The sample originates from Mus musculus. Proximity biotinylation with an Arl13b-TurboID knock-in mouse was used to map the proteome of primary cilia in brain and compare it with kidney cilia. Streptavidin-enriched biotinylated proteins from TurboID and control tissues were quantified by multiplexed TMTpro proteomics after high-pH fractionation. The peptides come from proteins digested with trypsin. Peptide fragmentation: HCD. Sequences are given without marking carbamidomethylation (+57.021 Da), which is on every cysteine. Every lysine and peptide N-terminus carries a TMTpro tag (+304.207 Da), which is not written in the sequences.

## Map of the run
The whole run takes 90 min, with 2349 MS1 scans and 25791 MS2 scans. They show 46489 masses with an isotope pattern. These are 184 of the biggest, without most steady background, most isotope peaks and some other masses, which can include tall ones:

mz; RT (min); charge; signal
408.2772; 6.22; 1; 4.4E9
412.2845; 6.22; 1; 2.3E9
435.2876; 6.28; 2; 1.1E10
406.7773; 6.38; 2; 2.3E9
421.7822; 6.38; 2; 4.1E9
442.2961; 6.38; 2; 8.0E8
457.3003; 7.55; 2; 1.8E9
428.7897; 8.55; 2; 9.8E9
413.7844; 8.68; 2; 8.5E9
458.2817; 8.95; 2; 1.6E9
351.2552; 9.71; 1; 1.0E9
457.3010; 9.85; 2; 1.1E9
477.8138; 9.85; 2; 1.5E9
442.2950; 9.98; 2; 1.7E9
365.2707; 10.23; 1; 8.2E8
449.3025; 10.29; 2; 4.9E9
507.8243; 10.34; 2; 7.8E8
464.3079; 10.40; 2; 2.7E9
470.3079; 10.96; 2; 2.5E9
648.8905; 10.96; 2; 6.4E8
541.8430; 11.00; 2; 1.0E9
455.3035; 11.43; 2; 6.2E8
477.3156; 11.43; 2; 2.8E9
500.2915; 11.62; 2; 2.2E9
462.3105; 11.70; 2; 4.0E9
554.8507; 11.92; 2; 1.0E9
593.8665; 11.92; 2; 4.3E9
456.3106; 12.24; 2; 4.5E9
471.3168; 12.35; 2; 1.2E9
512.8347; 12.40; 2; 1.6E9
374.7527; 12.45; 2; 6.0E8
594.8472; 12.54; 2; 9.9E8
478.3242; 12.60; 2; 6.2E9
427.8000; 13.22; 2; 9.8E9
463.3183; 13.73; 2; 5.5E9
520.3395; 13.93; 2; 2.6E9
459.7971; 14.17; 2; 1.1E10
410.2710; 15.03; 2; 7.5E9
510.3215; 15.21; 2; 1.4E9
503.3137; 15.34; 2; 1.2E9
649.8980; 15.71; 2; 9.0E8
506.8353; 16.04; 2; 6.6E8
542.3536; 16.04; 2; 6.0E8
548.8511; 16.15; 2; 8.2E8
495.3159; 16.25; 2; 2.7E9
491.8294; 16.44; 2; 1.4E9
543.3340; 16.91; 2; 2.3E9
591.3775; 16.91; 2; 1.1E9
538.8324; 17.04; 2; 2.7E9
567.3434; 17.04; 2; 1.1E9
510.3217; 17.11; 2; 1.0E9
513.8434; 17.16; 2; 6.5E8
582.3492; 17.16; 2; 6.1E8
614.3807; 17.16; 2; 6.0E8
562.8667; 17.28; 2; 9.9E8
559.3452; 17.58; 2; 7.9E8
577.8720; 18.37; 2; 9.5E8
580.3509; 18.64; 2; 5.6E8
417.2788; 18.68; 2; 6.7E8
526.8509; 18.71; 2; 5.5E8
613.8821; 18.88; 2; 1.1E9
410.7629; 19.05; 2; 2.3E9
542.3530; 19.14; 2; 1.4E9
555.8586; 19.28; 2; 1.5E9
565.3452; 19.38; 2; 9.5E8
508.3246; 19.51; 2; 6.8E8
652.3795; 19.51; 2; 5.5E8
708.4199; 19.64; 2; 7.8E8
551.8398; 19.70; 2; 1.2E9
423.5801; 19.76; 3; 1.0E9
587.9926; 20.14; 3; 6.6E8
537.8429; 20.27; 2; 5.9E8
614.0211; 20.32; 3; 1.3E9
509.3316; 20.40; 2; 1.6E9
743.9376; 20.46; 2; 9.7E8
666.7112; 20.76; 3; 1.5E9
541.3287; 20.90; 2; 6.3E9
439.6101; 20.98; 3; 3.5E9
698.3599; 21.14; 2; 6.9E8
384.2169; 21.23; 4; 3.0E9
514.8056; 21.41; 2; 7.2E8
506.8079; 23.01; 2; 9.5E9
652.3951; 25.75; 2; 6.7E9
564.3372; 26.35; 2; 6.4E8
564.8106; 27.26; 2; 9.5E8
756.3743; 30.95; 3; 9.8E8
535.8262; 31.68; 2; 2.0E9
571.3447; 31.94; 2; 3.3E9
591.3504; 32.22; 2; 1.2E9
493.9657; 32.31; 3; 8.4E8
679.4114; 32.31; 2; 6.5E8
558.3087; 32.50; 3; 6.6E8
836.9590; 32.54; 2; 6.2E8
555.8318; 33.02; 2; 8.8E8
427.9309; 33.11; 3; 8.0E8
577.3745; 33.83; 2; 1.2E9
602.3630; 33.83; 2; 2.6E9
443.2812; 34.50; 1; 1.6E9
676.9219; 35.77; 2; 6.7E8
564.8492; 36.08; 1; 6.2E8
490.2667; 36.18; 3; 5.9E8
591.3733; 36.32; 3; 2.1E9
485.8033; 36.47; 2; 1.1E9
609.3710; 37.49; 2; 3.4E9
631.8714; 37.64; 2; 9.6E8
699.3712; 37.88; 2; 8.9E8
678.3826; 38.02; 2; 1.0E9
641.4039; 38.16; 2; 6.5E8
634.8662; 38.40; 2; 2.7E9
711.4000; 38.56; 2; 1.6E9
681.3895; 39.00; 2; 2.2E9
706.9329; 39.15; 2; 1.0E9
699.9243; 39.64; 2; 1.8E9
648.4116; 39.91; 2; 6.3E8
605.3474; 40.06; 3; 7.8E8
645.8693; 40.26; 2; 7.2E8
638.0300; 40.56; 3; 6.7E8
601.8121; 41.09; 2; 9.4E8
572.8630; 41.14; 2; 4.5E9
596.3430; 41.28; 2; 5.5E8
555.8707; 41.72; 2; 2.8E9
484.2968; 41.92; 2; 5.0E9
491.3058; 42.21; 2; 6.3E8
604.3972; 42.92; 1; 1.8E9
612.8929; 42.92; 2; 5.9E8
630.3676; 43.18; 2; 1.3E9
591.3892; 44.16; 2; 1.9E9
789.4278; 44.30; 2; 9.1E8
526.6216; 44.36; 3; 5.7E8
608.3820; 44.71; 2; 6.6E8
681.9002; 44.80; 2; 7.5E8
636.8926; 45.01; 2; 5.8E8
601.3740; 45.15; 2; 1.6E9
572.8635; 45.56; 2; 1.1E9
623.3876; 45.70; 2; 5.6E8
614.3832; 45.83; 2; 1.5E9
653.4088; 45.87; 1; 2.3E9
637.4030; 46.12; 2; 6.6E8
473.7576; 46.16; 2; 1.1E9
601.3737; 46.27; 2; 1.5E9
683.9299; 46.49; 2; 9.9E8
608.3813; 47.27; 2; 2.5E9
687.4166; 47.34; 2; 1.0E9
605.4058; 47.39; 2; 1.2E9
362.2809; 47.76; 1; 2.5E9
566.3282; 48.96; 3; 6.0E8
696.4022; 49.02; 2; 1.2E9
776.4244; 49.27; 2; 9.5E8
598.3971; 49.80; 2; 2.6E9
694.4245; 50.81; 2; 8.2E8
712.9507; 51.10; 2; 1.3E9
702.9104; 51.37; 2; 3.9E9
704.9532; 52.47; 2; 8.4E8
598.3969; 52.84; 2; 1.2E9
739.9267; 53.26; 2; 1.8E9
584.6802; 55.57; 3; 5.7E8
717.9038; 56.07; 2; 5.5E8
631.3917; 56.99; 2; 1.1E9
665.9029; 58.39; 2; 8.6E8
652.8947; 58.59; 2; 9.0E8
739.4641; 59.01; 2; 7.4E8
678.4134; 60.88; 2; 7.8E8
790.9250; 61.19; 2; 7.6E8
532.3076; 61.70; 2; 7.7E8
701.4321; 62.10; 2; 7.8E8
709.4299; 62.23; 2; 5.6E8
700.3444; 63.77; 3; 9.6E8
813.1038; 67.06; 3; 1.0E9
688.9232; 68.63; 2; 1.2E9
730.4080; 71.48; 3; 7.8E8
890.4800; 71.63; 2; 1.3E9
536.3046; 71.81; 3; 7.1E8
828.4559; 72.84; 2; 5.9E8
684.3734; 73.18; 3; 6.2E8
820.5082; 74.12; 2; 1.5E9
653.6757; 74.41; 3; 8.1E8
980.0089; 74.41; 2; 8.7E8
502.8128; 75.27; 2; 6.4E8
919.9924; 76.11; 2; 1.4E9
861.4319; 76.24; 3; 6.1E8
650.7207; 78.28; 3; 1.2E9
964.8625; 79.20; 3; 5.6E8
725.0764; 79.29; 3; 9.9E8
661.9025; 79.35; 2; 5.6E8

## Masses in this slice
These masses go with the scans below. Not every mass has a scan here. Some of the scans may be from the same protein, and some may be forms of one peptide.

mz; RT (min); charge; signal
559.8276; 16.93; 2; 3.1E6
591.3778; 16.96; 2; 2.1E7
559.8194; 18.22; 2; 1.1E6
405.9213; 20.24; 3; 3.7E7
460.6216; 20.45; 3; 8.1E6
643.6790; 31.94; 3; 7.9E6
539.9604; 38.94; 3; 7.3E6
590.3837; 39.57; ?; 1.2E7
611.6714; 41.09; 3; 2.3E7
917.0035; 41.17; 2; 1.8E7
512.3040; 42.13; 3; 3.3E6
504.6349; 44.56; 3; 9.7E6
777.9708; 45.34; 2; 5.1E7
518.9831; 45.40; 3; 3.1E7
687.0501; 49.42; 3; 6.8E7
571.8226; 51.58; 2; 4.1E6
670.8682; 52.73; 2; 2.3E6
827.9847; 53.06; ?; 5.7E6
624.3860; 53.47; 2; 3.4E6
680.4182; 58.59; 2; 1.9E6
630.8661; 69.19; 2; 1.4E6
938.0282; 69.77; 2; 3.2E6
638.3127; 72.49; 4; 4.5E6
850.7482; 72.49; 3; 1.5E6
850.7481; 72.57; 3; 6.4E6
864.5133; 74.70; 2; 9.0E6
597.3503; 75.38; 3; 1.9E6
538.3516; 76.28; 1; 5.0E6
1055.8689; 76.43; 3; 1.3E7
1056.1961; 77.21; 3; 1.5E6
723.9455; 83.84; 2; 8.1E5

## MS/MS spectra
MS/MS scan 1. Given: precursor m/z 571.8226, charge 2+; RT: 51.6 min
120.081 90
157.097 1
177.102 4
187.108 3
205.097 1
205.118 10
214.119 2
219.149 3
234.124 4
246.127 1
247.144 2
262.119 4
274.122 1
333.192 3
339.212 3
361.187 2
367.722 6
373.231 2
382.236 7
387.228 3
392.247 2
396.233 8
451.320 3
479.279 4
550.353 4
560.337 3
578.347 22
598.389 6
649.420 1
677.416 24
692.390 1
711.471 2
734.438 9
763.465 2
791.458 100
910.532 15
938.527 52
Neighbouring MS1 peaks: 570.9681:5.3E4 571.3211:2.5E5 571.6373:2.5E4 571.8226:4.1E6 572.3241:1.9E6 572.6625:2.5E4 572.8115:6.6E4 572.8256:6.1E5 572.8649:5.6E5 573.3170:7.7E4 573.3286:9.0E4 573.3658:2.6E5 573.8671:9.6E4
Likeliest peptide: SSVVGGFVS (0.99)
Peak annotations:
  120.081 imm F
  157.097 int VG
  177.102 int GF-CO
  187.108 y2-H2O
  205.097 int GF
  205.118 y2
  214.119 int VGG
  219.149 int FV-CO
  247.144 int FV
  262.119 int GGF
  361.187 int VGGF
  392.247 b1
  479.279 b2
  550.353 a3
  560.337 b3-H2O
  578.347 b3
  649.420 a4
  677.416 b4
  734.438 b5
  763.465 a6
  791.458 b6
  910.532 a7
  938.527 b7

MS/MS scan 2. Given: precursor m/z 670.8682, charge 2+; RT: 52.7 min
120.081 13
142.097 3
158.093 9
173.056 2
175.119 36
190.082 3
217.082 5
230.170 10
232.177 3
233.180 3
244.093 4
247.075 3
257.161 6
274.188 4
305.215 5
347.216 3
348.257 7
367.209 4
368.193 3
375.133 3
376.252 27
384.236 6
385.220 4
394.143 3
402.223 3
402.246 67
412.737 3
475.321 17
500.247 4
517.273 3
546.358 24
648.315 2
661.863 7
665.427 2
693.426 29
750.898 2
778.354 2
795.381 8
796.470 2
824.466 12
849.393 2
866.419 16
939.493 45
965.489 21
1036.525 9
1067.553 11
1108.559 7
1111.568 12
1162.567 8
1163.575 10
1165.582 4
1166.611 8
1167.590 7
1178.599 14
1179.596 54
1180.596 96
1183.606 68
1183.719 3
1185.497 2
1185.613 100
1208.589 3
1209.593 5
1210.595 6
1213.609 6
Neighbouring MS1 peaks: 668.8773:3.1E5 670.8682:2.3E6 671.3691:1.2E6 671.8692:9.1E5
Likeliest peptide: AVAFMDQVR (0.99)
Peak annotations:
  120.081 imm F
  158.093 y1-NH3
  175.119 y1
  244.093 int DQ
  247.075 int MD
  257.161 y2-NH3
  274.188 y2
  305.215 tag ion
  348.257 a1
  375.133 int MDQ
  376.252 b1
  384.236 y3-H2O
  385.220 y3-NH3
  394.143 int FMD
  402.246 y3
  475.321 b2
  500.247 y4-NH3
  517.273 y4
  546.358 b3
  648.315 y5
  661.863 precursor-H2O^2
  665.427 a4
  693.426 b4
  778.354 y6-NH3
  795.381 y6
  796.470 a5
  824.466 b5
  849.393 y7-NH3
  866.419 y7
  939.493 b6
  965.489 y8
  1067.553 b7
  1166.611 b8

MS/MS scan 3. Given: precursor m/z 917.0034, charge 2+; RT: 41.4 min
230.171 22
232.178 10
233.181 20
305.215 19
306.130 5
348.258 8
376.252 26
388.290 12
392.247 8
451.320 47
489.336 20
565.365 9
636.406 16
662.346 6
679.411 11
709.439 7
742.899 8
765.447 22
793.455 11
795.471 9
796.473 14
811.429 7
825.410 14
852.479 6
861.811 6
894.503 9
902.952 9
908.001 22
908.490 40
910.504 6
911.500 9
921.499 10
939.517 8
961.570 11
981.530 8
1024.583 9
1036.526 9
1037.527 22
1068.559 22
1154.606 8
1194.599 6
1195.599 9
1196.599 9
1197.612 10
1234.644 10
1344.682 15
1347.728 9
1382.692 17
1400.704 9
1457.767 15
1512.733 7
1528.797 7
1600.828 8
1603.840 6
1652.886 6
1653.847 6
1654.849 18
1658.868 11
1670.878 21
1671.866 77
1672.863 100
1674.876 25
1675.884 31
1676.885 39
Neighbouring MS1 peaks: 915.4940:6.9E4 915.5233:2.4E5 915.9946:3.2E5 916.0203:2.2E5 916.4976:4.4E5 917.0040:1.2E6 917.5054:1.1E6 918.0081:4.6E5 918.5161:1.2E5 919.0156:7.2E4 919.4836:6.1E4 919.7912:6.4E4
Likeliest peptide: ALFESSTNNNK (0.99)
Peak annotations:
  305.215 tag ion
  348.258 a1
  376.252 b1
  451.320 y1
  489.336 b2
  565.365 y2
  636.406 b3
  679.411 y3
  765.447 b4
  793.455 y4
  852.479 b5
  894.503 y5
  908.001 precursor-H2O^2
  908.490 precursor-NH3^2
  921.499 b6-H2O
  939.517 b6
  981.530 y6
  1068.559 y7
  1154.606 b8
  1197.612 y8
  1344.682 y9
  1382.692 b10
  1457.767 y10

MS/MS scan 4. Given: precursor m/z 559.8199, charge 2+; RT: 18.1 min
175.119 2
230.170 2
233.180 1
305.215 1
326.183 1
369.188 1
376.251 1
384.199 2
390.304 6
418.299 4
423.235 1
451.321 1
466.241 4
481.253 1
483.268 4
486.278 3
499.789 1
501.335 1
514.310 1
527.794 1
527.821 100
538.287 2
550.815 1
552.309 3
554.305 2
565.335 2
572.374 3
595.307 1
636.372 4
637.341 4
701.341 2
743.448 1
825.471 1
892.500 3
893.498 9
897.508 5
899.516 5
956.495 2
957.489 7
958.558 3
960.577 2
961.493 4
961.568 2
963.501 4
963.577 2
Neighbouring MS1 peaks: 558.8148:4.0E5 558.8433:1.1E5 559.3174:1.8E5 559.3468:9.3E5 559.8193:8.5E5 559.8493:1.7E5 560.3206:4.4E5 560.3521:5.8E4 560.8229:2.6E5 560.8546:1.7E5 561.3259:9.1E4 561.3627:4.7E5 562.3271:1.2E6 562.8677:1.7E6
Likeliest peptide: IM(+15.99)APPGGR (0.90)
Peak annotations:
  175.119 y1
  305.215 tag ion
  369.188 y4-NH3
  390.304 a1
  418.299 b1
  466.241 y5-NH3
  483.268 y5
  501.335 b2-CH4SO
  527.821 precursor-CH4SO^2
  550.815 precursor-H2O^2
  554.305 y6
  565.335 b2
  572.374 b3-CH4SO
  636.372 b3
  637.341 y7-CH4SO
  701.341 y7

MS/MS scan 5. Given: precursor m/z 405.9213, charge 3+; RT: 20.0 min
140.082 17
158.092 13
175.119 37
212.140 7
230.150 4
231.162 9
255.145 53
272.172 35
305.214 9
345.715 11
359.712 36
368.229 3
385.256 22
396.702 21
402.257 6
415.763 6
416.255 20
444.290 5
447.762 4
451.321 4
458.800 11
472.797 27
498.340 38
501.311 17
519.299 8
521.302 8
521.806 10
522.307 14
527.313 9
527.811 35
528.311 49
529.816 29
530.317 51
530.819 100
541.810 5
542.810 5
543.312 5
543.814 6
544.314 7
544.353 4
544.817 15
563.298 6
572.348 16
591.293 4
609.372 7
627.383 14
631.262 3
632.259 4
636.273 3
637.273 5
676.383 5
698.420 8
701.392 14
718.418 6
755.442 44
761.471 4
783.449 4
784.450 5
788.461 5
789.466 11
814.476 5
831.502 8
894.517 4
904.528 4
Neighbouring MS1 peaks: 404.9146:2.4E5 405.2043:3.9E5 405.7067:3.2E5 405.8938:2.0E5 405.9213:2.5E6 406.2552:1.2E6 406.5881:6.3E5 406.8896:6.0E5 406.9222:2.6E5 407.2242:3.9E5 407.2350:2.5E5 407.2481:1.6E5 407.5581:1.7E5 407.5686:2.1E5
Likeliest peptide: RGAEILPR (0.99)
Peak annotations:
  158.092 y1-NH3
  175.119 y1
  231.162 b1^2
  255.145 y2-NH3
  272.172 y2
  305.214 tag ion
  359.712 b4^2
  368.229 y3-NH3
  385.256 y3
  416.255 b5^2
  472.797 b6^2
  498.340 y4
  501.311 b2-NH3
  572.348 b3-NH3
  609.372 y5-H2O
  627.383 y5
  698.420 y6
  701.392 b4-NH3
  718.418 b4
  755.442 y7
  814.476 b5-NH3
  831.502 b5

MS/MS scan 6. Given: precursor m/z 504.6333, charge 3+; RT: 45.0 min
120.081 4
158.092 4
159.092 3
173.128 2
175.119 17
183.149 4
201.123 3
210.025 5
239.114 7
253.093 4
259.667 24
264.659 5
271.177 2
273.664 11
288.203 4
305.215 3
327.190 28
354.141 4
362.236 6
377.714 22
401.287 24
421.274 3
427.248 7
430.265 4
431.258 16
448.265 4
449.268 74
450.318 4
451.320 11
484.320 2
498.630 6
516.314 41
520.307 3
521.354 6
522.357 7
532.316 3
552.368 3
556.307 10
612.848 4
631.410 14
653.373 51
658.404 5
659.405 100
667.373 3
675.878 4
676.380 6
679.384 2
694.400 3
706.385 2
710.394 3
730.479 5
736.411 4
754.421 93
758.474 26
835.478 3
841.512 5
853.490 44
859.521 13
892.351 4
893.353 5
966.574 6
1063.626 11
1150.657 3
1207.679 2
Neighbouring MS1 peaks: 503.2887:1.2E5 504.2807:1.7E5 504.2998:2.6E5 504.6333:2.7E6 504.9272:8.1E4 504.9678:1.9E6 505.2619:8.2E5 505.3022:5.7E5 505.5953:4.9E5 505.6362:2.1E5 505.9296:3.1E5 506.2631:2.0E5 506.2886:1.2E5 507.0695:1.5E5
Likeliest peptide: GSPLVTHDLLR (0.99)
Peak annotations:
  158.092 y1-NH3
  173.128 int VT-CO
  175.119 y1
  201.123 int VT
  239.114 int TH
  253.093 int HD
  271.177 y2-NH3
  288.203 y2
  305.215 tag ion
  327.190 y5^2
  354.141 int THD
  362.236 b1
  377.714 y6^2
  401.287 y3
  421.274 a2
  427.248 y7^2
  431.258 b2-H2O
  449.268 b2
  498.630 precursor-H2O^3
  516.314 y4
  532.316 y9^2
  556.307 b8^2
  612.848 b9^2
  631.410 a4
  653.373 y5
  659.405 b4
  730.479 a5
  736.411 y6-H2O
  754.421 y6
  758.474 b5
  835.478 y7-H2O
  841.512 b6-H2O
  853.490 y7
  859.521 b6
  966.574 y8
  1063.626 y9
  1150.657 y10

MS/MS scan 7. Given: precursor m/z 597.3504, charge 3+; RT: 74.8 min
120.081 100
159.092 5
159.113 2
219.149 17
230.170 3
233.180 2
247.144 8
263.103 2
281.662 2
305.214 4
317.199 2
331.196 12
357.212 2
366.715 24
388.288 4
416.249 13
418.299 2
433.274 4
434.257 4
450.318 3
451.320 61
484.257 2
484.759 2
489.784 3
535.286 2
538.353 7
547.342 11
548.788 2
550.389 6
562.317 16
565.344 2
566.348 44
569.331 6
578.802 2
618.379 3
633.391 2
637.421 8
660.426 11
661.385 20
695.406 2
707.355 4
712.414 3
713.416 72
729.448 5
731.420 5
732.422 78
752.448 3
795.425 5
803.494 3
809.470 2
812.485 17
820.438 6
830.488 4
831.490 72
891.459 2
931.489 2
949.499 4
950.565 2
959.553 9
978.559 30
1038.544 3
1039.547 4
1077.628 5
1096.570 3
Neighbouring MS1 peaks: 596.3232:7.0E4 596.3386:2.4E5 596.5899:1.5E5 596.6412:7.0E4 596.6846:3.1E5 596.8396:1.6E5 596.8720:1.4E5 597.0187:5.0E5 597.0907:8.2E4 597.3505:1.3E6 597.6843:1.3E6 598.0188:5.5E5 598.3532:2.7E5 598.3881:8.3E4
Likeliest peptide: QEVAVFVFDK (0.99)
Peak annotations:
  120.081 imm F
  219.149 int VF-CO
  247.144 int VF
  263.103 int FD
  305.214 tag ion
  357.212 y3^2
  433.274 b1
  451.320 y1
  562.317 b2
  566.348 y2
  633.391 a3
  661.385 b3
  695.406 y3-H2O
  713.416 y3
  732.422 b4
  803.494 a5
  812.485 y4
  831.490 b5
  950.565 a6
  959.553 y5
  978.559 b6
  1077.628 b7

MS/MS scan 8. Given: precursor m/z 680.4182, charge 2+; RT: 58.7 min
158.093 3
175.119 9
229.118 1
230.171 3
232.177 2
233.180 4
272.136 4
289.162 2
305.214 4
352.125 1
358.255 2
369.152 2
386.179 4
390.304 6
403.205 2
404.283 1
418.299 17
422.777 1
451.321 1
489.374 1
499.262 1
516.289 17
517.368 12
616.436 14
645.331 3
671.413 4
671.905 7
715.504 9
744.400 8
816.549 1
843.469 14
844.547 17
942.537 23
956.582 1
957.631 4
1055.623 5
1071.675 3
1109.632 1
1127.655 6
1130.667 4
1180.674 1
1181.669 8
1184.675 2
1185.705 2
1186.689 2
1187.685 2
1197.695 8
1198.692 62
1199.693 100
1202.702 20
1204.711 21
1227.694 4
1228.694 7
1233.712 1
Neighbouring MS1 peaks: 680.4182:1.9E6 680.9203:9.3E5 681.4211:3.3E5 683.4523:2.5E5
Likeliest peptide: LVVVELNNR (0.99)
Peak annotations:
  158.093 y1-NH3
  175.119 y1
  272.136 y2-NH3
  289.162 y2
  305.214 tag ion
  386.179 y3-NH3
  390.304 a1
  403.205 y3
  418.299 b1
  489.374 a2
  499.262 y4-NH3
  516.289 y4
  517.368 b2
  616.436 b3
  645.331 y5
  671.413 precursor-H2O^2
  671.905 precursor-NH3^2
  715.504 b4
  744.400 y6
  816.549 a5
  843.469 y7
  844.547 b5
  942.537 y8
  957.631 b6
  1071.675 b7

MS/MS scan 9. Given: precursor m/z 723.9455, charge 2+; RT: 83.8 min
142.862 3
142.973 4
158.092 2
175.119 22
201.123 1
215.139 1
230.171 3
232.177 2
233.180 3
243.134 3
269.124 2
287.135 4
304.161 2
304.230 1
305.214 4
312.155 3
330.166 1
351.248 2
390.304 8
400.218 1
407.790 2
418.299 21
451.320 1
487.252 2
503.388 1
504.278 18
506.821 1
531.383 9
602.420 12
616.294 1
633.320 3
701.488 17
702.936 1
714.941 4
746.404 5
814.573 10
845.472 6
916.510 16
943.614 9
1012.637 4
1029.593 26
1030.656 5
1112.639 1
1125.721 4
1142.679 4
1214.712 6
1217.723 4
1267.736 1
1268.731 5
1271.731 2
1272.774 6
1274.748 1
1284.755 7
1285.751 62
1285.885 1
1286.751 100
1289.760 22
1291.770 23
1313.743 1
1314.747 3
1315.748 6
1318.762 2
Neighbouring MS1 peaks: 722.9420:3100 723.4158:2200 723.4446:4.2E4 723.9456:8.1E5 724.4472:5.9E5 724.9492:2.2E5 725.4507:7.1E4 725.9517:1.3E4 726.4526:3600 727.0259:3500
Likeliest peptide: LIAVLESIER (0.99)
Peak annotations:
  158.092 y1-NH3
  175.119 y1
  201.123 int SI
  215.139 int LE-CO
  243.134 int LE
  287.135 y2-NH3
  304.161 y2
  305.214 tag ion
  312.155 int LES-H2O
  330.166 int LES
  390.304 a1
  400.218 y3-NH3
  418.299 b1
  487.252 y4-NH3
  503.388 a2
  504.278 y4
  531.383 b2
  602.420 b3
  616.294 y5-NH3
  633.320 y5
  701.488 b4
  714.941 precursor-H2O^2
  746.404 y6
  814.573 b5
  845.472 y7
  916.510 y8
  943.614 b6
  1012.637 b7-H2O
  1029.593 y9
  1030.656 b7
  1125.721 b8-H2O
  1272.774 b9

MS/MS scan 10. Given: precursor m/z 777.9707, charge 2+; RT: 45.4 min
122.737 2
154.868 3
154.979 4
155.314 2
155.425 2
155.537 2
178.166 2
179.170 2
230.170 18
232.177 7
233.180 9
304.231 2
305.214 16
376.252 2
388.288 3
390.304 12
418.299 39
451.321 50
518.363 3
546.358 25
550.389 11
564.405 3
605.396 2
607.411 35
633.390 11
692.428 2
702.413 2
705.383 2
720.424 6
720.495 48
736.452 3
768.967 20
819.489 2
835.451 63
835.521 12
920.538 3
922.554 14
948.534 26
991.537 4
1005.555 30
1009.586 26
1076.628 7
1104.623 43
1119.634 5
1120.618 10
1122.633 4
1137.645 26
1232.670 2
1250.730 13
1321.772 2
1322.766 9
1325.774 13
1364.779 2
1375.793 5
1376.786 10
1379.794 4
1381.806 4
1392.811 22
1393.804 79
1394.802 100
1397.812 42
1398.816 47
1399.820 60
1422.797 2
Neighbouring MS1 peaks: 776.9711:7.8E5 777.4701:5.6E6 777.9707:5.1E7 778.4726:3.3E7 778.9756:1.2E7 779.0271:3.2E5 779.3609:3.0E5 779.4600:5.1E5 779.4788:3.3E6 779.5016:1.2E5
Likeliest peptide: LQSSDLGVK (0.99)
Peak annotations:
  305.214 tag ion
  390.304 a1
  418.299 b1
  451.321 y1
  518.363 a2
  546.358 b2
  550.389 y2
  605.396 a3
  607.411 y3
  633.390 b3
  692.428 a4
  702.413 b4-H2O
  720.424 b4
  720.495 y4
  768.967 precursor-H2O^2
  835.451 b5
  835.521 y5
  920.538 a6
  922.554 y6
  948.534 b6
  1005.555 b7
  1009.586 y7
  1076.628 a8
  1104.623 b8
  1119.634 y8-H2O
  1120.618 y8-NH3
  1137.645 y8

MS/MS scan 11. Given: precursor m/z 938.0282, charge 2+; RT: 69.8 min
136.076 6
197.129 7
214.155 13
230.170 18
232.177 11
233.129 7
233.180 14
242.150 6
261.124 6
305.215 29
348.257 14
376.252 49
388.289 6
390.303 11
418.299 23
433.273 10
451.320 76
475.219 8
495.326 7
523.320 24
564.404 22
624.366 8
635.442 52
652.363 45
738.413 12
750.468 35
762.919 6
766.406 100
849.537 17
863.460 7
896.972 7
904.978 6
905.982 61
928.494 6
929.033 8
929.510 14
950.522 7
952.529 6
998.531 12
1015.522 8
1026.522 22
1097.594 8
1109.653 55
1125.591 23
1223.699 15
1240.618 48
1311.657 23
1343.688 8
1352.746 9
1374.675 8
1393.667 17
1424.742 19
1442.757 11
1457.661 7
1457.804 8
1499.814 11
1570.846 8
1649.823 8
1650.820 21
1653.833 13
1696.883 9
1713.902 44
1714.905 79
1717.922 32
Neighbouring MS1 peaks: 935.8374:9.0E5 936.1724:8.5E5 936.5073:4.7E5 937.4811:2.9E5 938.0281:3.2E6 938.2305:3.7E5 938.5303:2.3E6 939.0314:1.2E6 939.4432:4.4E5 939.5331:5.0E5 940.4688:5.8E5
Likeliest peptide: AFENPYVDAIK (0.99)
Peak annotations:
  136.076 imm Y
  233.129 int PY-CO
  261.124 int PY
  305.215 tag ion
  348.257 a1
  376.252 b1
  451.320 y1
  475.219 int PYVD
  495.326 a2
  523.320 b2
  564.404 y2
  624.366 a3
  635.442 y3
  652.363 b3
  738.413 a4
  750.468 y4
  766.406 b4
  849.537 y5
  863.460 b5
  929.033 precursor-H2O^2
  929.510 precursor-NH3^2
  998.531 a6
  1026.522 b6
  1097.594 a7
  1109.653 y7
  1125.591 b7
  1223.699 y8
  1240.618 b8
  1311.657 b9
  1352.746 y9
  1424.742 b10
  1499.814 y10

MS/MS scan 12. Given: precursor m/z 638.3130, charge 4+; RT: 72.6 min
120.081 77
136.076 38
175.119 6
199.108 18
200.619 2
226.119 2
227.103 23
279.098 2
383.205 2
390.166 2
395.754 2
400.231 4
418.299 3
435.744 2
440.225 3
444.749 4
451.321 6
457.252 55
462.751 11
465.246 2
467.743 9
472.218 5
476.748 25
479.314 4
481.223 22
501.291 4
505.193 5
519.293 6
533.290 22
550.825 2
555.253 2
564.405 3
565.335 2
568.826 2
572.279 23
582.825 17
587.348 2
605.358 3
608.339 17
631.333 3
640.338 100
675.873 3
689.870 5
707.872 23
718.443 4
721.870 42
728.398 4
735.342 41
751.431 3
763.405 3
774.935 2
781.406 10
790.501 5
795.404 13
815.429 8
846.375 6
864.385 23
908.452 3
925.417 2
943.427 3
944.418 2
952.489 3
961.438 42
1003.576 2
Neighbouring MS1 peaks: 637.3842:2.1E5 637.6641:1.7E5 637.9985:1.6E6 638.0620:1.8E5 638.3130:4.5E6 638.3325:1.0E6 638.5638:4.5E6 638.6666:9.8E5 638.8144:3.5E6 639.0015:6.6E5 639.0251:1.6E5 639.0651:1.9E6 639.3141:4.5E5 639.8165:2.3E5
Likeliest peptide: IM(+15.99)YSHLVDYFPEYDGPQR (0.99)
Peak annotations:
  120.081 imm F
  136.076 imm Y
  175.119 y1
  199.108 int PE-CO
  200.619 y3^2
  226.119 int PQ
  227.103 int PE
  279.098 int DY
  383.205 y3-NH3
  390.166 int PEY
  400.231 y3
  418.299 b1
  440.225 y4-NH3
  457.252 y4
  465.246 int HLVD
  467.743 b5-H2O^2
  472.218 y8-H2O^2
  476.748 b5^2
  481.223 y8^2
  505.193 int PEYD
  533.290 b6^2
  555.253 y5-NH3
  565.335 b2
  572.279 y5
  582.825 b7^2
  631.333 b8-H2O^2
  640.338 b8^2
  721.870 b9^2
  728.398 b3
  735.342 y6
  751.431 b4-CH4SO
  795.404 b10^2
  815.429 b4
  846.375 y7-H2O
  864.385 y7
  908.452 b12^2
  943.427 y8-H2O
  944.418 y8-NH3
  952.489 b5
  961.438 y8

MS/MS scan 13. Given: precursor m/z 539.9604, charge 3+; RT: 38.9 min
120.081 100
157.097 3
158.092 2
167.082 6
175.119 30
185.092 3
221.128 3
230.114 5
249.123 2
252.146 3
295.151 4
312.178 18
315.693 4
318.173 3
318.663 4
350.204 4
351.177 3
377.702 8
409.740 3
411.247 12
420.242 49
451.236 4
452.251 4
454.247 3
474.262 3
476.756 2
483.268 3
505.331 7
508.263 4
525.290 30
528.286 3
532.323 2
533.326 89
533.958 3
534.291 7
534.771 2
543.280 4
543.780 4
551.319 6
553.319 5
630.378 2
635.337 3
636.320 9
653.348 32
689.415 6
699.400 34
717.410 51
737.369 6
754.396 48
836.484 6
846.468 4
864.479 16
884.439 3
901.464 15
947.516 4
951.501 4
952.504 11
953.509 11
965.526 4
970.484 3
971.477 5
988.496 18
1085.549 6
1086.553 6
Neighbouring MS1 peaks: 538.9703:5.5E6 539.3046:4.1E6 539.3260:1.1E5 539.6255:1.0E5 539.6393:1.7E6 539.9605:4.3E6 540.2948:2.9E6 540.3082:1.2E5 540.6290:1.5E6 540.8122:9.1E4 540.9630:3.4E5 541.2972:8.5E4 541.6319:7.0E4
Likeliest peptide: DLPSFTQNVHR (0.99)
Peak annotations:
  120.081 imm F
  157.097 int PS-CO
  158.092 y1-NH3
  167.082 int PS-H2O
  175.119 y1
  185.092 int PS
  221.128 int FT-CO
  230.114 int TQ
  249.123 int FT
  295.151 y2-NH3
  312.178 y2
  318.663 y5-NH3^2
  351.177 int NVH
  377.702 y6^2
  411.247 y3
  420.242 b1
  451.236 y7^2
  505.331 a2
  508.263 y4-NH3
  525.290 y4
  533.326 b2
  533.958 precursor-H2O^3
  543.280 y9^2
  543.780 y9^2 13C
  630.378 b3
  636.320 y5-NH3
  653.348 y5
  689.415 a4
  699.400 b4-H2O
  717.410 b4
  737.369 y6-NH3
  754.396 y6
  836.484 a5
  846.468 b5-H2O
  864.479 b5
  884.439 y7-NH3
  901.464 y7
  947.516 b6-H2O
  965.526 b6
  970.484 y8-H2O
  971.477 y8-NH3
  988.496 y8
  1085.549 y9
  1086.553 y9 13C

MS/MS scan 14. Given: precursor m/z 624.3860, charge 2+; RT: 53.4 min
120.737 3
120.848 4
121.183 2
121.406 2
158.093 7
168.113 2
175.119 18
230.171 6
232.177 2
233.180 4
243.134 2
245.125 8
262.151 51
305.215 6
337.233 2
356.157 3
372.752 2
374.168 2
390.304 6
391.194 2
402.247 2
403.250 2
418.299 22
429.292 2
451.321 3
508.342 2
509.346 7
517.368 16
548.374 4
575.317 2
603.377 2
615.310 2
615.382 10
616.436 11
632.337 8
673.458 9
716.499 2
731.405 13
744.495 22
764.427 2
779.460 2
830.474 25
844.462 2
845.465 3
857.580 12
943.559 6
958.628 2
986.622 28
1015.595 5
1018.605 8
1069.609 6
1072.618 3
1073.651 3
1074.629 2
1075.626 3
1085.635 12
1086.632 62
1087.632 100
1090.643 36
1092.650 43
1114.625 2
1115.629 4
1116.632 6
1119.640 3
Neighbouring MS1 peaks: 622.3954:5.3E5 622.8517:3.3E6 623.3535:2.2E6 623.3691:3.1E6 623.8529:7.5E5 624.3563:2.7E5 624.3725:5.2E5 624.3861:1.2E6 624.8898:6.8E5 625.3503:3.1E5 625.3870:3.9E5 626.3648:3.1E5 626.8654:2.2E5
Likeliest peptide: LVVGALESR (0.99)
Peak annotations:
  158.093 y1-NH3
  175.119 y1
  243.134 int LE
  245.125 y2-NH3
  262.151 y2
  305.215 tag ion
  374.168 y3-NH3
  390.304 a1
  391.194 y3
  418.299 b1
  517.368 b2
  575.317 y5
  615.310 y6-NH3
  615.382 precursor-H2O^2
  616.436 b3
  632.337 y6
  673.458 b4
  716.499 a5
  731.405 y7
  744.495 b5
  830.474 y8
  857.580 b6
  958.628 a7
  986.622 b7
  1073.651 b8

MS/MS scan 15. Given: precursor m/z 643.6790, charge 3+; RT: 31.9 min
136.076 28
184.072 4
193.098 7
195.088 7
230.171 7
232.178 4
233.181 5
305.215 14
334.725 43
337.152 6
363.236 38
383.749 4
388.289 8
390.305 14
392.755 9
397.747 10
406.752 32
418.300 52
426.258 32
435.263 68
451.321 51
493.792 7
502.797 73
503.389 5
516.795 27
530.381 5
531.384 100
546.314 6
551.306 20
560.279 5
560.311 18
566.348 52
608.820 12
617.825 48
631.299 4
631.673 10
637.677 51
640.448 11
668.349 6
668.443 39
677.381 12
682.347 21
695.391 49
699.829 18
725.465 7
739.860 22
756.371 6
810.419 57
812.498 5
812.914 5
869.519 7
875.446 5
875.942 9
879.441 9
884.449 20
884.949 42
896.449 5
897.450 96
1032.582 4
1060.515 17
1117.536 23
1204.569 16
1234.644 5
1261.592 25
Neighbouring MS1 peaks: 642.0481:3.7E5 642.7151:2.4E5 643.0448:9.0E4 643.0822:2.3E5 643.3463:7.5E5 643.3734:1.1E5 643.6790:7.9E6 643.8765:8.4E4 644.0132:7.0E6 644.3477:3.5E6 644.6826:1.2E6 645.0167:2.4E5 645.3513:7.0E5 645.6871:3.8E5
Likeliest peptide: IIHGSGYSDEDK (0.99)
Peak annotations:
  136.076 imm Y
  195.088 int HG
  305.215 tag ion
  334.725 b3^2
  363.236 b4^2
  390.305 a1
  397.747 b5-H2O^2
  406.752 b5^2
  418.300 b1
  426.258 b6-H2O^2
  435.263 b6^2
  451.321 y1
  503.389 a2
  516.795 b7^2
  531.384 b2
  551.306 b8-H2O^2
  560.311 b8^2
  566.348 y2
  608.820 b9-H2O^2
  617.825 b9^2
  631.299 y9^2
  637.677 precursor-H2O^3
  640.448 a3
  668.443 b3
  677.381 y3-H2O
  682.347 b10^2
  695.391 y3
  699.829 y10^2
  725.465 b4
  739.860 b11^2
  756.371 y11^2
  810.419 y4
  812.498 b5
  869.519 b6
  879.441 y5-H2O
  897.450 y5
  1032.582 b7
  1060.515 y6
  1117.536 y7
  1204.569 y8
  1234.644 b9
  1261.592 y9

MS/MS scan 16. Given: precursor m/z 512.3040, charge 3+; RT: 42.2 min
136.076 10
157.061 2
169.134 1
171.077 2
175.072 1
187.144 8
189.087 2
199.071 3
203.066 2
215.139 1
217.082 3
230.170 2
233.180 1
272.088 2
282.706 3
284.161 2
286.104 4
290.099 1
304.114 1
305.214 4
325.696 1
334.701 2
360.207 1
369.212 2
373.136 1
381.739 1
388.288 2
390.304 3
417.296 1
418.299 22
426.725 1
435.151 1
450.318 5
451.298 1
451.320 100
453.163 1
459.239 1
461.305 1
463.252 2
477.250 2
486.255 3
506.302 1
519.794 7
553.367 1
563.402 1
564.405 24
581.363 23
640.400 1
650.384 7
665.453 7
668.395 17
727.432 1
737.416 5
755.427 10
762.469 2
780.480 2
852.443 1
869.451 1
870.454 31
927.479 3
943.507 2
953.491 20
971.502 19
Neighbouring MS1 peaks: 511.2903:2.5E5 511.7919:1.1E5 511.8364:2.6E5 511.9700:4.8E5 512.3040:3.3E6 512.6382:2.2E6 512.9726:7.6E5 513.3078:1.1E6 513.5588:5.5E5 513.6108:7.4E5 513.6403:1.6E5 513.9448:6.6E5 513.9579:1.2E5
Likeliest peptide: IYSSDTIK (0.99)
Peak annotations:
  136.076 imm Y
  157.061 int SS-H2O
  175.072 int SS
  187.144 int TI-CO
  189.087 int DT-CO
  199.071 int DT-H2O
  203.066 int SD
  215.139 int TI
  217.082 int DT
  272.088 int SSD-H2O
  282.706 y2^2
  286.104 int SDT-H2O
  290.099 int SSD
  304.114 int SDT
  305.214 tag ion
  381.739 y4-H2O^2
  390.304 a1
  418.299 b1
  451.320 y1
  453.163 int YSSD
  506.302 precursor-H2O^3
  553.367 a2
  564.405 y2
  581.363 b2
  640.400 a3
  650.384 b3-H2O
  665.453 y3
  668.395 b3
  727.432 a4
  737.416 b4-H2O
  755.427 b4
  762.469 y4-H2O
  780.480 y4
  852.443 b5-H2O
  870.454 b5
  943.507 a6
  953.491 b6-H2O
  971.502 b6

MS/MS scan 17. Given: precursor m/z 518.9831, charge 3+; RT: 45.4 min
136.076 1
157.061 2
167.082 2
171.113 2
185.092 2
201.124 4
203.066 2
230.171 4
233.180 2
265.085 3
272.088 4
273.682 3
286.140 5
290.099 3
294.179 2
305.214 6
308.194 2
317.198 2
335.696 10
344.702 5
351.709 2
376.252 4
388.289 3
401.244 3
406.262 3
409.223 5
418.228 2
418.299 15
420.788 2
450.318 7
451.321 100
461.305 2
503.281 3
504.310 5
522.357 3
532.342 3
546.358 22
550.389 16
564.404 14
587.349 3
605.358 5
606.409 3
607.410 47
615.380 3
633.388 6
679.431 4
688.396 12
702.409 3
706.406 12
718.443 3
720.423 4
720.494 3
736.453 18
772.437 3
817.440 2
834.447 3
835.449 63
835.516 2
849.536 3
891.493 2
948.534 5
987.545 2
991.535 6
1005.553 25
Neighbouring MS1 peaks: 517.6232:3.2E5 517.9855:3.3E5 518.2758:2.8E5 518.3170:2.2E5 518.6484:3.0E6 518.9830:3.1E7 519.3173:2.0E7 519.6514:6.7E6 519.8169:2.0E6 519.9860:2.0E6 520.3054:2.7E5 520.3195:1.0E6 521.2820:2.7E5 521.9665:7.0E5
The same neutral mass as scan 10, in a different charge state and at about the same time. Recurring here: that scan's b5, b6, b7, y1, y2, y3, y4 and y5.
Likeliest peptide: LQSSDLGVK (0.99)
Peak annotations:
  171.113 int LG
  203.066 int SD
  272.088 int SSD-H2O
  286.140 int DLG
  290.099 int SSD
  305.214 tag ion
  418.299 b1
  451.321 y1
  546.358 b2
  550.389 y2
  607.410 y3
  615.380 b3-H2O
  633.388 b3
  702.409 b4-H2O
  720.423 b4
  720.494 y4
  817.440 b5-H2O
  835.449 b5
  835.516 y5
  948.534 b6
  987.545 b7-H2O
  1005.553 b7

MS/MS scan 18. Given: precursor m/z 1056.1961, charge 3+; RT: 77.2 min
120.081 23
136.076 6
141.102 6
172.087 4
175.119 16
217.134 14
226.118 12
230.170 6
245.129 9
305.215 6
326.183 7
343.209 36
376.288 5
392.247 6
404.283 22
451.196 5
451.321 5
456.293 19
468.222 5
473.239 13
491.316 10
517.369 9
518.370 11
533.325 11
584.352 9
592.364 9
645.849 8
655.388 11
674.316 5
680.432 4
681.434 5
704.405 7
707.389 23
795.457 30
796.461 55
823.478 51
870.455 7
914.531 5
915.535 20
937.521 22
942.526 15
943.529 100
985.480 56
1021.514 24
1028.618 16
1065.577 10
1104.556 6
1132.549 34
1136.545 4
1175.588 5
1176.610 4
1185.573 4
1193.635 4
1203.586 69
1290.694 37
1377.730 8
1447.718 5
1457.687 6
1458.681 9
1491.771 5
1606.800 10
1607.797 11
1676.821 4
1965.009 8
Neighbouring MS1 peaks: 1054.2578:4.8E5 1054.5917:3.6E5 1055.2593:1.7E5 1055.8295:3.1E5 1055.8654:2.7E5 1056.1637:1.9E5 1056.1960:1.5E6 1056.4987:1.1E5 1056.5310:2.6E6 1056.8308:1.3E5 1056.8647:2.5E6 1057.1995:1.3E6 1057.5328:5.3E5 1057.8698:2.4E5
Likeliest peptide: SVTDYDFAPFLN(+0.98)NSPQQNPAAQLPAR (0.90) or SVTDYDFAPFLNN(+0.98)SPQQNPAAQLPAR (0.10)
Localization is not certain.
Peak annotations (top candidate):
  120.081 imm F
  136.076 imm Y
  175.119 y1
  217.134 int PF-CO
  226.118 int PQ
  245.129 int PF
  305.215 tag ion
  326.183 y3-NH3
  343.209 y3
  392.247 b1
  456.293 y4
  468.222 int PQQN
  473.239 int PFLN(+0.98)
  491.316 b2
  584.352 y5
  592.364 b3
  645.849 y12^2
  655.388 y6
  674.316 int PFLN(+0.98)NS
  707.389 b4
  823.478 y8
  870.455 b5
  937.521 y9
  985.480 b6
  1065.577 y10
  1104.556 a7
  1132.549 b7
  1175.588 a8
  1176.610 y11-NH3
  1185.573 b8-H2O
  1193.635 y11
  1203.586 b8
  1290.694 y12
  1377.730 y13
  1447.718 b10
  1491.771 y14
  1606.800 y15
  1607.797 y15 13C

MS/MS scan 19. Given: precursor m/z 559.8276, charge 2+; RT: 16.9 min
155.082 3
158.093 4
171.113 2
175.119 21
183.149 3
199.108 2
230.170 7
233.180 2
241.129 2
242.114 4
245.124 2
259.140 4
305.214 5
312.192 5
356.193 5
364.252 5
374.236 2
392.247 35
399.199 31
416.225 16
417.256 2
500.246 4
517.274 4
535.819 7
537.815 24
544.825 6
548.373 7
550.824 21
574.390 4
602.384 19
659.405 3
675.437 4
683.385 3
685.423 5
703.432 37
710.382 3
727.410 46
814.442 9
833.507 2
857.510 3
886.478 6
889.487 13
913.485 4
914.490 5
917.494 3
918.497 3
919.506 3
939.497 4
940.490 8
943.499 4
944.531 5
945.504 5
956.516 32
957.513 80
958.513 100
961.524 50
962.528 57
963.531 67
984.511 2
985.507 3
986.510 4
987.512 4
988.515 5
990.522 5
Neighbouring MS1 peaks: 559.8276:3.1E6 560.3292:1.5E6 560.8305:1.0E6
Likeliest peptide: SPITPGSR (0.95)
Peak annotations:
  158.093 y1-NH3
  175.119 y1
  242.114 int PGS
  245.124 y2-NH3
  259.140 y5^2
  305.214 tag ion
  312.192 int PIT
  364.252 a1
  392.247 b1
  399.199 y4-NH3
  416.225 y4
  500.246 y5-NH3
  517.274 y5
  550.824 precursor-H2O^2
  574.390 a3
  602.384 b3
  675.437 a4
  685.423 b4-H2O
  703.432 b4
  710.382 y7-NH3
  727.410 y7
  857.510 b6
  944.531 b7

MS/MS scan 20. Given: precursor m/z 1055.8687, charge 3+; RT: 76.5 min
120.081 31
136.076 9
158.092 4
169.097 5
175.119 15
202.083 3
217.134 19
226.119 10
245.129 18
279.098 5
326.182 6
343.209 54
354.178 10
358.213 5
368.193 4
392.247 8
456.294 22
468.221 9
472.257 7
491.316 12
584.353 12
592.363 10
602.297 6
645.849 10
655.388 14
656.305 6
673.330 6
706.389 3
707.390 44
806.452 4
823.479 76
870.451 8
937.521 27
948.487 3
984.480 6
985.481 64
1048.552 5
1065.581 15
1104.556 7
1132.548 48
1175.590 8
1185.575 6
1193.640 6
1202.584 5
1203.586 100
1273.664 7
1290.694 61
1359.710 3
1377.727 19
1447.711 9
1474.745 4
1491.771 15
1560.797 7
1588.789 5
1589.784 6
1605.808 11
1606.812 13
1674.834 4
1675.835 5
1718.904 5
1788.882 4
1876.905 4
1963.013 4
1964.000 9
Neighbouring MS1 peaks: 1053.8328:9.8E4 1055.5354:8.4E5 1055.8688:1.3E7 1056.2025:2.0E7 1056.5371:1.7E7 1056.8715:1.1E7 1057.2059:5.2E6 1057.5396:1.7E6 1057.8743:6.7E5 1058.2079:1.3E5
Compared with scan 18, this peptide measures about 0.98 Da lighter. Shared peaks include that scan's y8, y9, y10, y11, y12, y12^2, y13 and y14. Shifted by that mass: that scan's y15 to 1605.808.
Likeliest peptide: SVTDYDFAPFLNNSPQQNPAAQLPAR (0.99)
Peak annotations:
  120.081 imm F
  136.076 imm Y
  158.092 y1-NH3
  169.097 int AP
  175.119 y1
  202.083 int NS
  217.134 int PF-CO
  226.119 int PQ
  245.129 int PF
  279.098 int DY
  326.182 y3-NH3
  343.209 y3
  354.178 int PQQ
  358.213 int PFL
  368.193 int PAAQ
  392.247 b1
  456.294 y4
  468.221 int PQQN
  472.257 int PFLN
  491.316 b2
  584.353 y5
  592.363 b3
  645.849 y12^2
  655.388 y6
  673.330 int PFLNNS
  707.390 b4
  806.452 y8-NH3
  823.479 y8
  870.451 b5
  937.521 y9
  985.481 b6
  1048.552 y10-NH3
  1065.581 y10
  1104.556 a7
  1132.548 b7
  1175.590 a8
  1185.575 b8-H2O
  1193.640 y11
  1203.586 b8
  1273.664 y12-NH3
  1290.694 y12
  1359.710 y13-H2O
  1377.727 y13
  1447.711 b10
  1474.745 y14-NH3
  1491.771 y14
  1560.797 b11
  1588.789 y15-NH3
  1589.784 y15-NH3 13C
  1605.808 y15
  1606.812 y15 13C
  1674.834 b12
  1675.835 b12 13C
  1718.904 y16
  1788.882 b13
  1963.013 y18
  1964.000 y18 13C

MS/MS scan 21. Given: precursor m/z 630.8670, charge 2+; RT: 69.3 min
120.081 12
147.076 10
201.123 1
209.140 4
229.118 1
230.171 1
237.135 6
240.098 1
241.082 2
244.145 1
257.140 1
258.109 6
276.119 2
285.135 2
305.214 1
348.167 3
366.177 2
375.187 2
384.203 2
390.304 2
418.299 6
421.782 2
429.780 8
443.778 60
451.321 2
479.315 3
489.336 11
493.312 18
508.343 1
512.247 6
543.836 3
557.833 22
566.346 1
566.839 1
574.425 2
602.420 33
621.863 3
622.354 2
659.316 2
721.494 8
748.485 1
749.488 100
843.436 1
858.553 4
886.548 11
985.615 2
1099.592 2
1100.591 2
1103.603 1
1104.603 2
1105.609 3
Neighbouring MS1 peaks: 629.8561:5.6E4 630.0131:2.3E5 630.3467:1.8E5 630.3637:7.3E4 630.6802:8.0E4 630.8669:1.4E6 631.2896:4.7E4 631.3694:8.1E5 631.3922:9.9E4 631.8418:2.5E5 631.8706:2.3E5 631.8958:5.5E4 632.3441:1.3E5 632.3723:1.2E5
Likeliest peptide: LALFHVEQ (0.99)
Peak annotations:
  120.081 imm F
  147.076 y1
  201.123 int VE-CO
  209.140 int HV-CO
  229.118 int VE
  237.135 int HV
  257.140 int FH-CO
  258.109 y2-H2O
  276.119 y2
  285.135 int FH
  305.214 tag ion
  348.167 int HVE-H2O
  366.177 int HVE
  375.187 y3
  384.203 int FHV
  390.304 a1
  418.299 b1
  443.778 b5^2
  489.336 b2
  493.312 b6^2
  512.247 y4
  557.833 b7^2
  574.425 a3
  602.420 b3
  621.863 precursor-H2O^2
  622.354 precursor-NH3^2
  659.316 y5
  721.494 a4
  749.488 b4
  843.436 y7
  858.553 a5
  886.548 b5
  985.615 b6

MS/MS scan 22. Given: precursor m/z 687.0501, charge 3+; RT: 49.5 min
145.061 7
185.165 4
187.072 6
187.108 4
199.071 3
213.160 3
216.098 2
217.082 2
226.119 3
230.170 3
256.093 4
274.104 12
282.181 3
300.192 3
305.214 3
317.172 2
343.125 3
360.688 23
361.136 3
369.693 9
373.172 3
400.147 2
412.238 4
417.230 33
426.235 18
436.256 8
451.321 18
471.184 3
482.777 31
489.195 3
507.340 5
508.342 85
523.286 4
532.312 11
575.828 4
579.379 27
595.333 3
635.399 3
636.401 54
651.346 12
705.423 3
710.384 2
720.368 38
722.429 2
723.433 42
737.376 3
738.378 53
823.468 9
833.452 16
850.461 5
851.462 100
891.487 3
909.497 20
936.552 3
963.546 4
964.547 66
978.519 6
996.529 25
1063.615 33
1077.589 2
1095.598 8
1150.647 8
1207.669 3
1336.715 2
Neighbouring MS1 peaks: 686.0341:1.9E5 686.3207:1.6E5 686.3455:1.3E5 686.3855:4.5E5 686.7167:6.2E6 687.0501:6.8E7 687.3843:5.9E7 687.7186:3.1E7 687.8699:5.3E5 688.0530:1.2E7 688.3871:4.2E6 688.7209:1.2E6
Likeliest peptide: MSQSIIVSGESGAGK (0.99)
Peak annotations:
  145.061 int SG
  185.165 int IV-CO
  187.072 int GE
  187.108 int VS
  199.071 int ES-H2O
  213.160 int IV
  216.098 int SQ
  217.082 int ES
  256.093 int SGE-H2O
  274.104 int SGE
  282.181 int IVS-H2O
  300.192 int IVS
  305.214 tag ion
  361.136 int SGES
  373.172 int VSGE
  436.256 b1
  451.321 y1
  508.342 y2
  523.286 b2
  579.379 y3
  636.401 y4
  651.346 b3
  705.423 y5-H2O
  710.384 a4
  720.368 b4-H2O
  723.433 y5
  738.378 b4
  823.468 a5
  833.452 b5-H2O
  851.462 b5
  891.487 y7-H2O
  909.497 y7
  936.552 a6
  964.547 b6
  978.519 y8-H2O
  996.529 y8
  1063.615 b7
  1077.589 y9-H2O
  1095.598 y9
  1150.647 b8
  1207.669 b9
  1336.715 b10

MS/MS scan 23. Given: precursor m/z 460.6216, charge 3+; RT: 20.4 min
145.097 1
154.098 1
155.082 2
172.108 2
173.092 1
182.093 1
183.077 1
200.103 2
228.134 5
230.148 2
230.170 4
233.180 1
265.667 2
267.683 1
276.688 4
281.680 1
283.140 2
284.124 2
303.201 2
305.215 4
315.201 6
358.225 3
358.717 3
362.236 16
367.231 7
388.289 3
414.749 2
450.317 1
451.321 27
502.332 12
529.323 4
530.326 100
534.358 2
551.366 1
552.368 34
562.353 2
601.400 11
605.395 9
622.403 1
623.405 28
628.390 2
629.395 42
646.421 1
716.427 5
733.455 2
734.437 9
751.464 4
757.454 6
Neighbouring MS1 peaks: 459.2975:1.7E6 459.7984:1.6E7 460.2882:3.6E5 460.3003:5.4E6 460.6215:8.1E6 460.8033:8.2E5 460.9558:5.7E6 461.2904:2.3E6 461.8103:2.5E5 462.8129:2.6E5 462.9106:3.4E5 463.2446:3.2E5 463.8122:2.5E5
Likeliest peptide: GPAVQATK (0.99)
Peak annotations:
  145.097 int AT-CO
  155.082 int AT-H2O
  172.108 int QA-CO
  173.092 int AT
  200.103 int QA
  228.134 int VQ
  267.683 y2-H2O^2
  276.688 y2^2
  303.201 y3-H2O^2
  305.215 tag ion
  362.236 b1
  367.231 y4-H2O^2
  451.321 y1
  502.332 a3
  530.326 b3
  534.358 y2-H2O
  552.368 y2
  601.400 a4
  605.395 y3-H2O
  623.405 y3
  629.395 b4
  733.455 y4-H2O
  734.437 y4-NH3
  751.464 y4
  757.454 b5

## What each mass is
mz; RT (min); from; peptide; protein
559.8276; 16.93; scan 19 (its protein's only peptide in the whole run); SPITPGSR; Kcnc3 (rests on one peptide)
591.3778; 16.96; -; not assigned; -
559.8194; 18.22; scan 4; IM(+15.99)APPGGR; Dpysl4
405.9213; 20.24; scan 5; RGAEILPR; Myo6
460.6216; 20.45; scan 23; GPAVQATK; Myo6
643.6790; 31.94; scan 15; IIHGSGYSDEDK; Gnaq
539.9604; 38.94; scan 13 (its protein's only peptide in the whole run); DLPSFTQNVHR; Xpo6 (rests on one peptide)
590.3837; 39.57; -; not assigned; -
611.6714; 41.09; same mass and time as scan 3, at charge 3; ALFESSTNNNK; Myo6
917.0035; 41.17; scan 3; ALFESSTNNNK; Myo6
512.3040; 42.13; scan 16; IYSSDTIK; Myo6
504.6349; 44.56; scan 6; GSPLVTHDLLR; Hectd1
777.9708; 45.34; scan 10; LQSSDLGVK; Rufy3
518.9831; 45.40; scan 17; LQSSDLGVK; Rufy3
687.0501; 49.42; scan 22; MSQSIIVSGESGAGK; Myo6
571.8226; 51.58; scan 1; SSVVGGFVS; Myo6
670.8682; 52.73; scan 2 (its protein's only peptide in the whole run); AVAFMDQVR; Nr2f6 (rests on one peptide)
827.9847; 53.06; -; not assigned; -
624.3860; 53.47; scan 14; LVVGALESR; Lta4h
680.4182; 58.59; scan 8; LVVVELNNR; Hectd1
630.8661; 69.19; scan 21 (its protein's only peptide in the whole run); LALFHVEQ; Asrgl1 (rests on one peptide)
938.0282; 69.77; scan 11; AFENPYVDAIK; Gnaq
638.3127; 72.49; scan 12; IM(+15.99)YSHLVDYFPEYDGPQR; Gnaq
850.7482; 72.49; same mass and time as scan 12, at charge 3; IM(+15.99)YSHLVDYFPEYDGPQR; Gnaq
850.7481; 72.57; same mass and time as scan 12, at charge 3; IM(+15.99)YSHLVDYFPEYDGPQR; Gnaq
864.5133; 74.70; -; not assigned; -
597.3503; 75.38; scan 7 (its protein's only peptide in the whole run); QEVAVFVFDK; Scyl2 (rests on one peptide)
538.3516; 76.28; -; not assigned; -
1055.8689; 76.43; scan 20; SVTDYDFAPFLNNSPQQNPAAQLPAR; Myo6
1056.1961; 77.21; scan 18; SVTDYDFAPFLN(+0.98)NSPQQNPAAQLPAR (site uncertain); Myo6
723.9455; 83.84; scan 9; LIAVLESIER; Hectd1

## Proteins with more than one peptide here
- Scans 1, 3, 5, 16, 18, 20, 22 and 23: 7 peptides of Unconventional myosin-VI (Myo6, Q64331). These scans cover residues 106-113, 143-157, 218-226, 619-629, 1037-1044, 1110-1135 and 1217-1224 of its 1262 residues.
- Scans 6, 8 and 9: 3 peptides of E3 ubiquitin-protein ligase HECTD1 (Hectd1, Q69ZR2). These scans cover residues 106-114, 289-299 and 973-982 of its 2618 residues.
- Scans 11, 12 and 15: 3 peptides of Guanine nucleotide-binding protein G(q) subunit alpha (Gnaq, P21279). These scans cover residues 61-72, 123-133 and 283-300 of its 359 residues.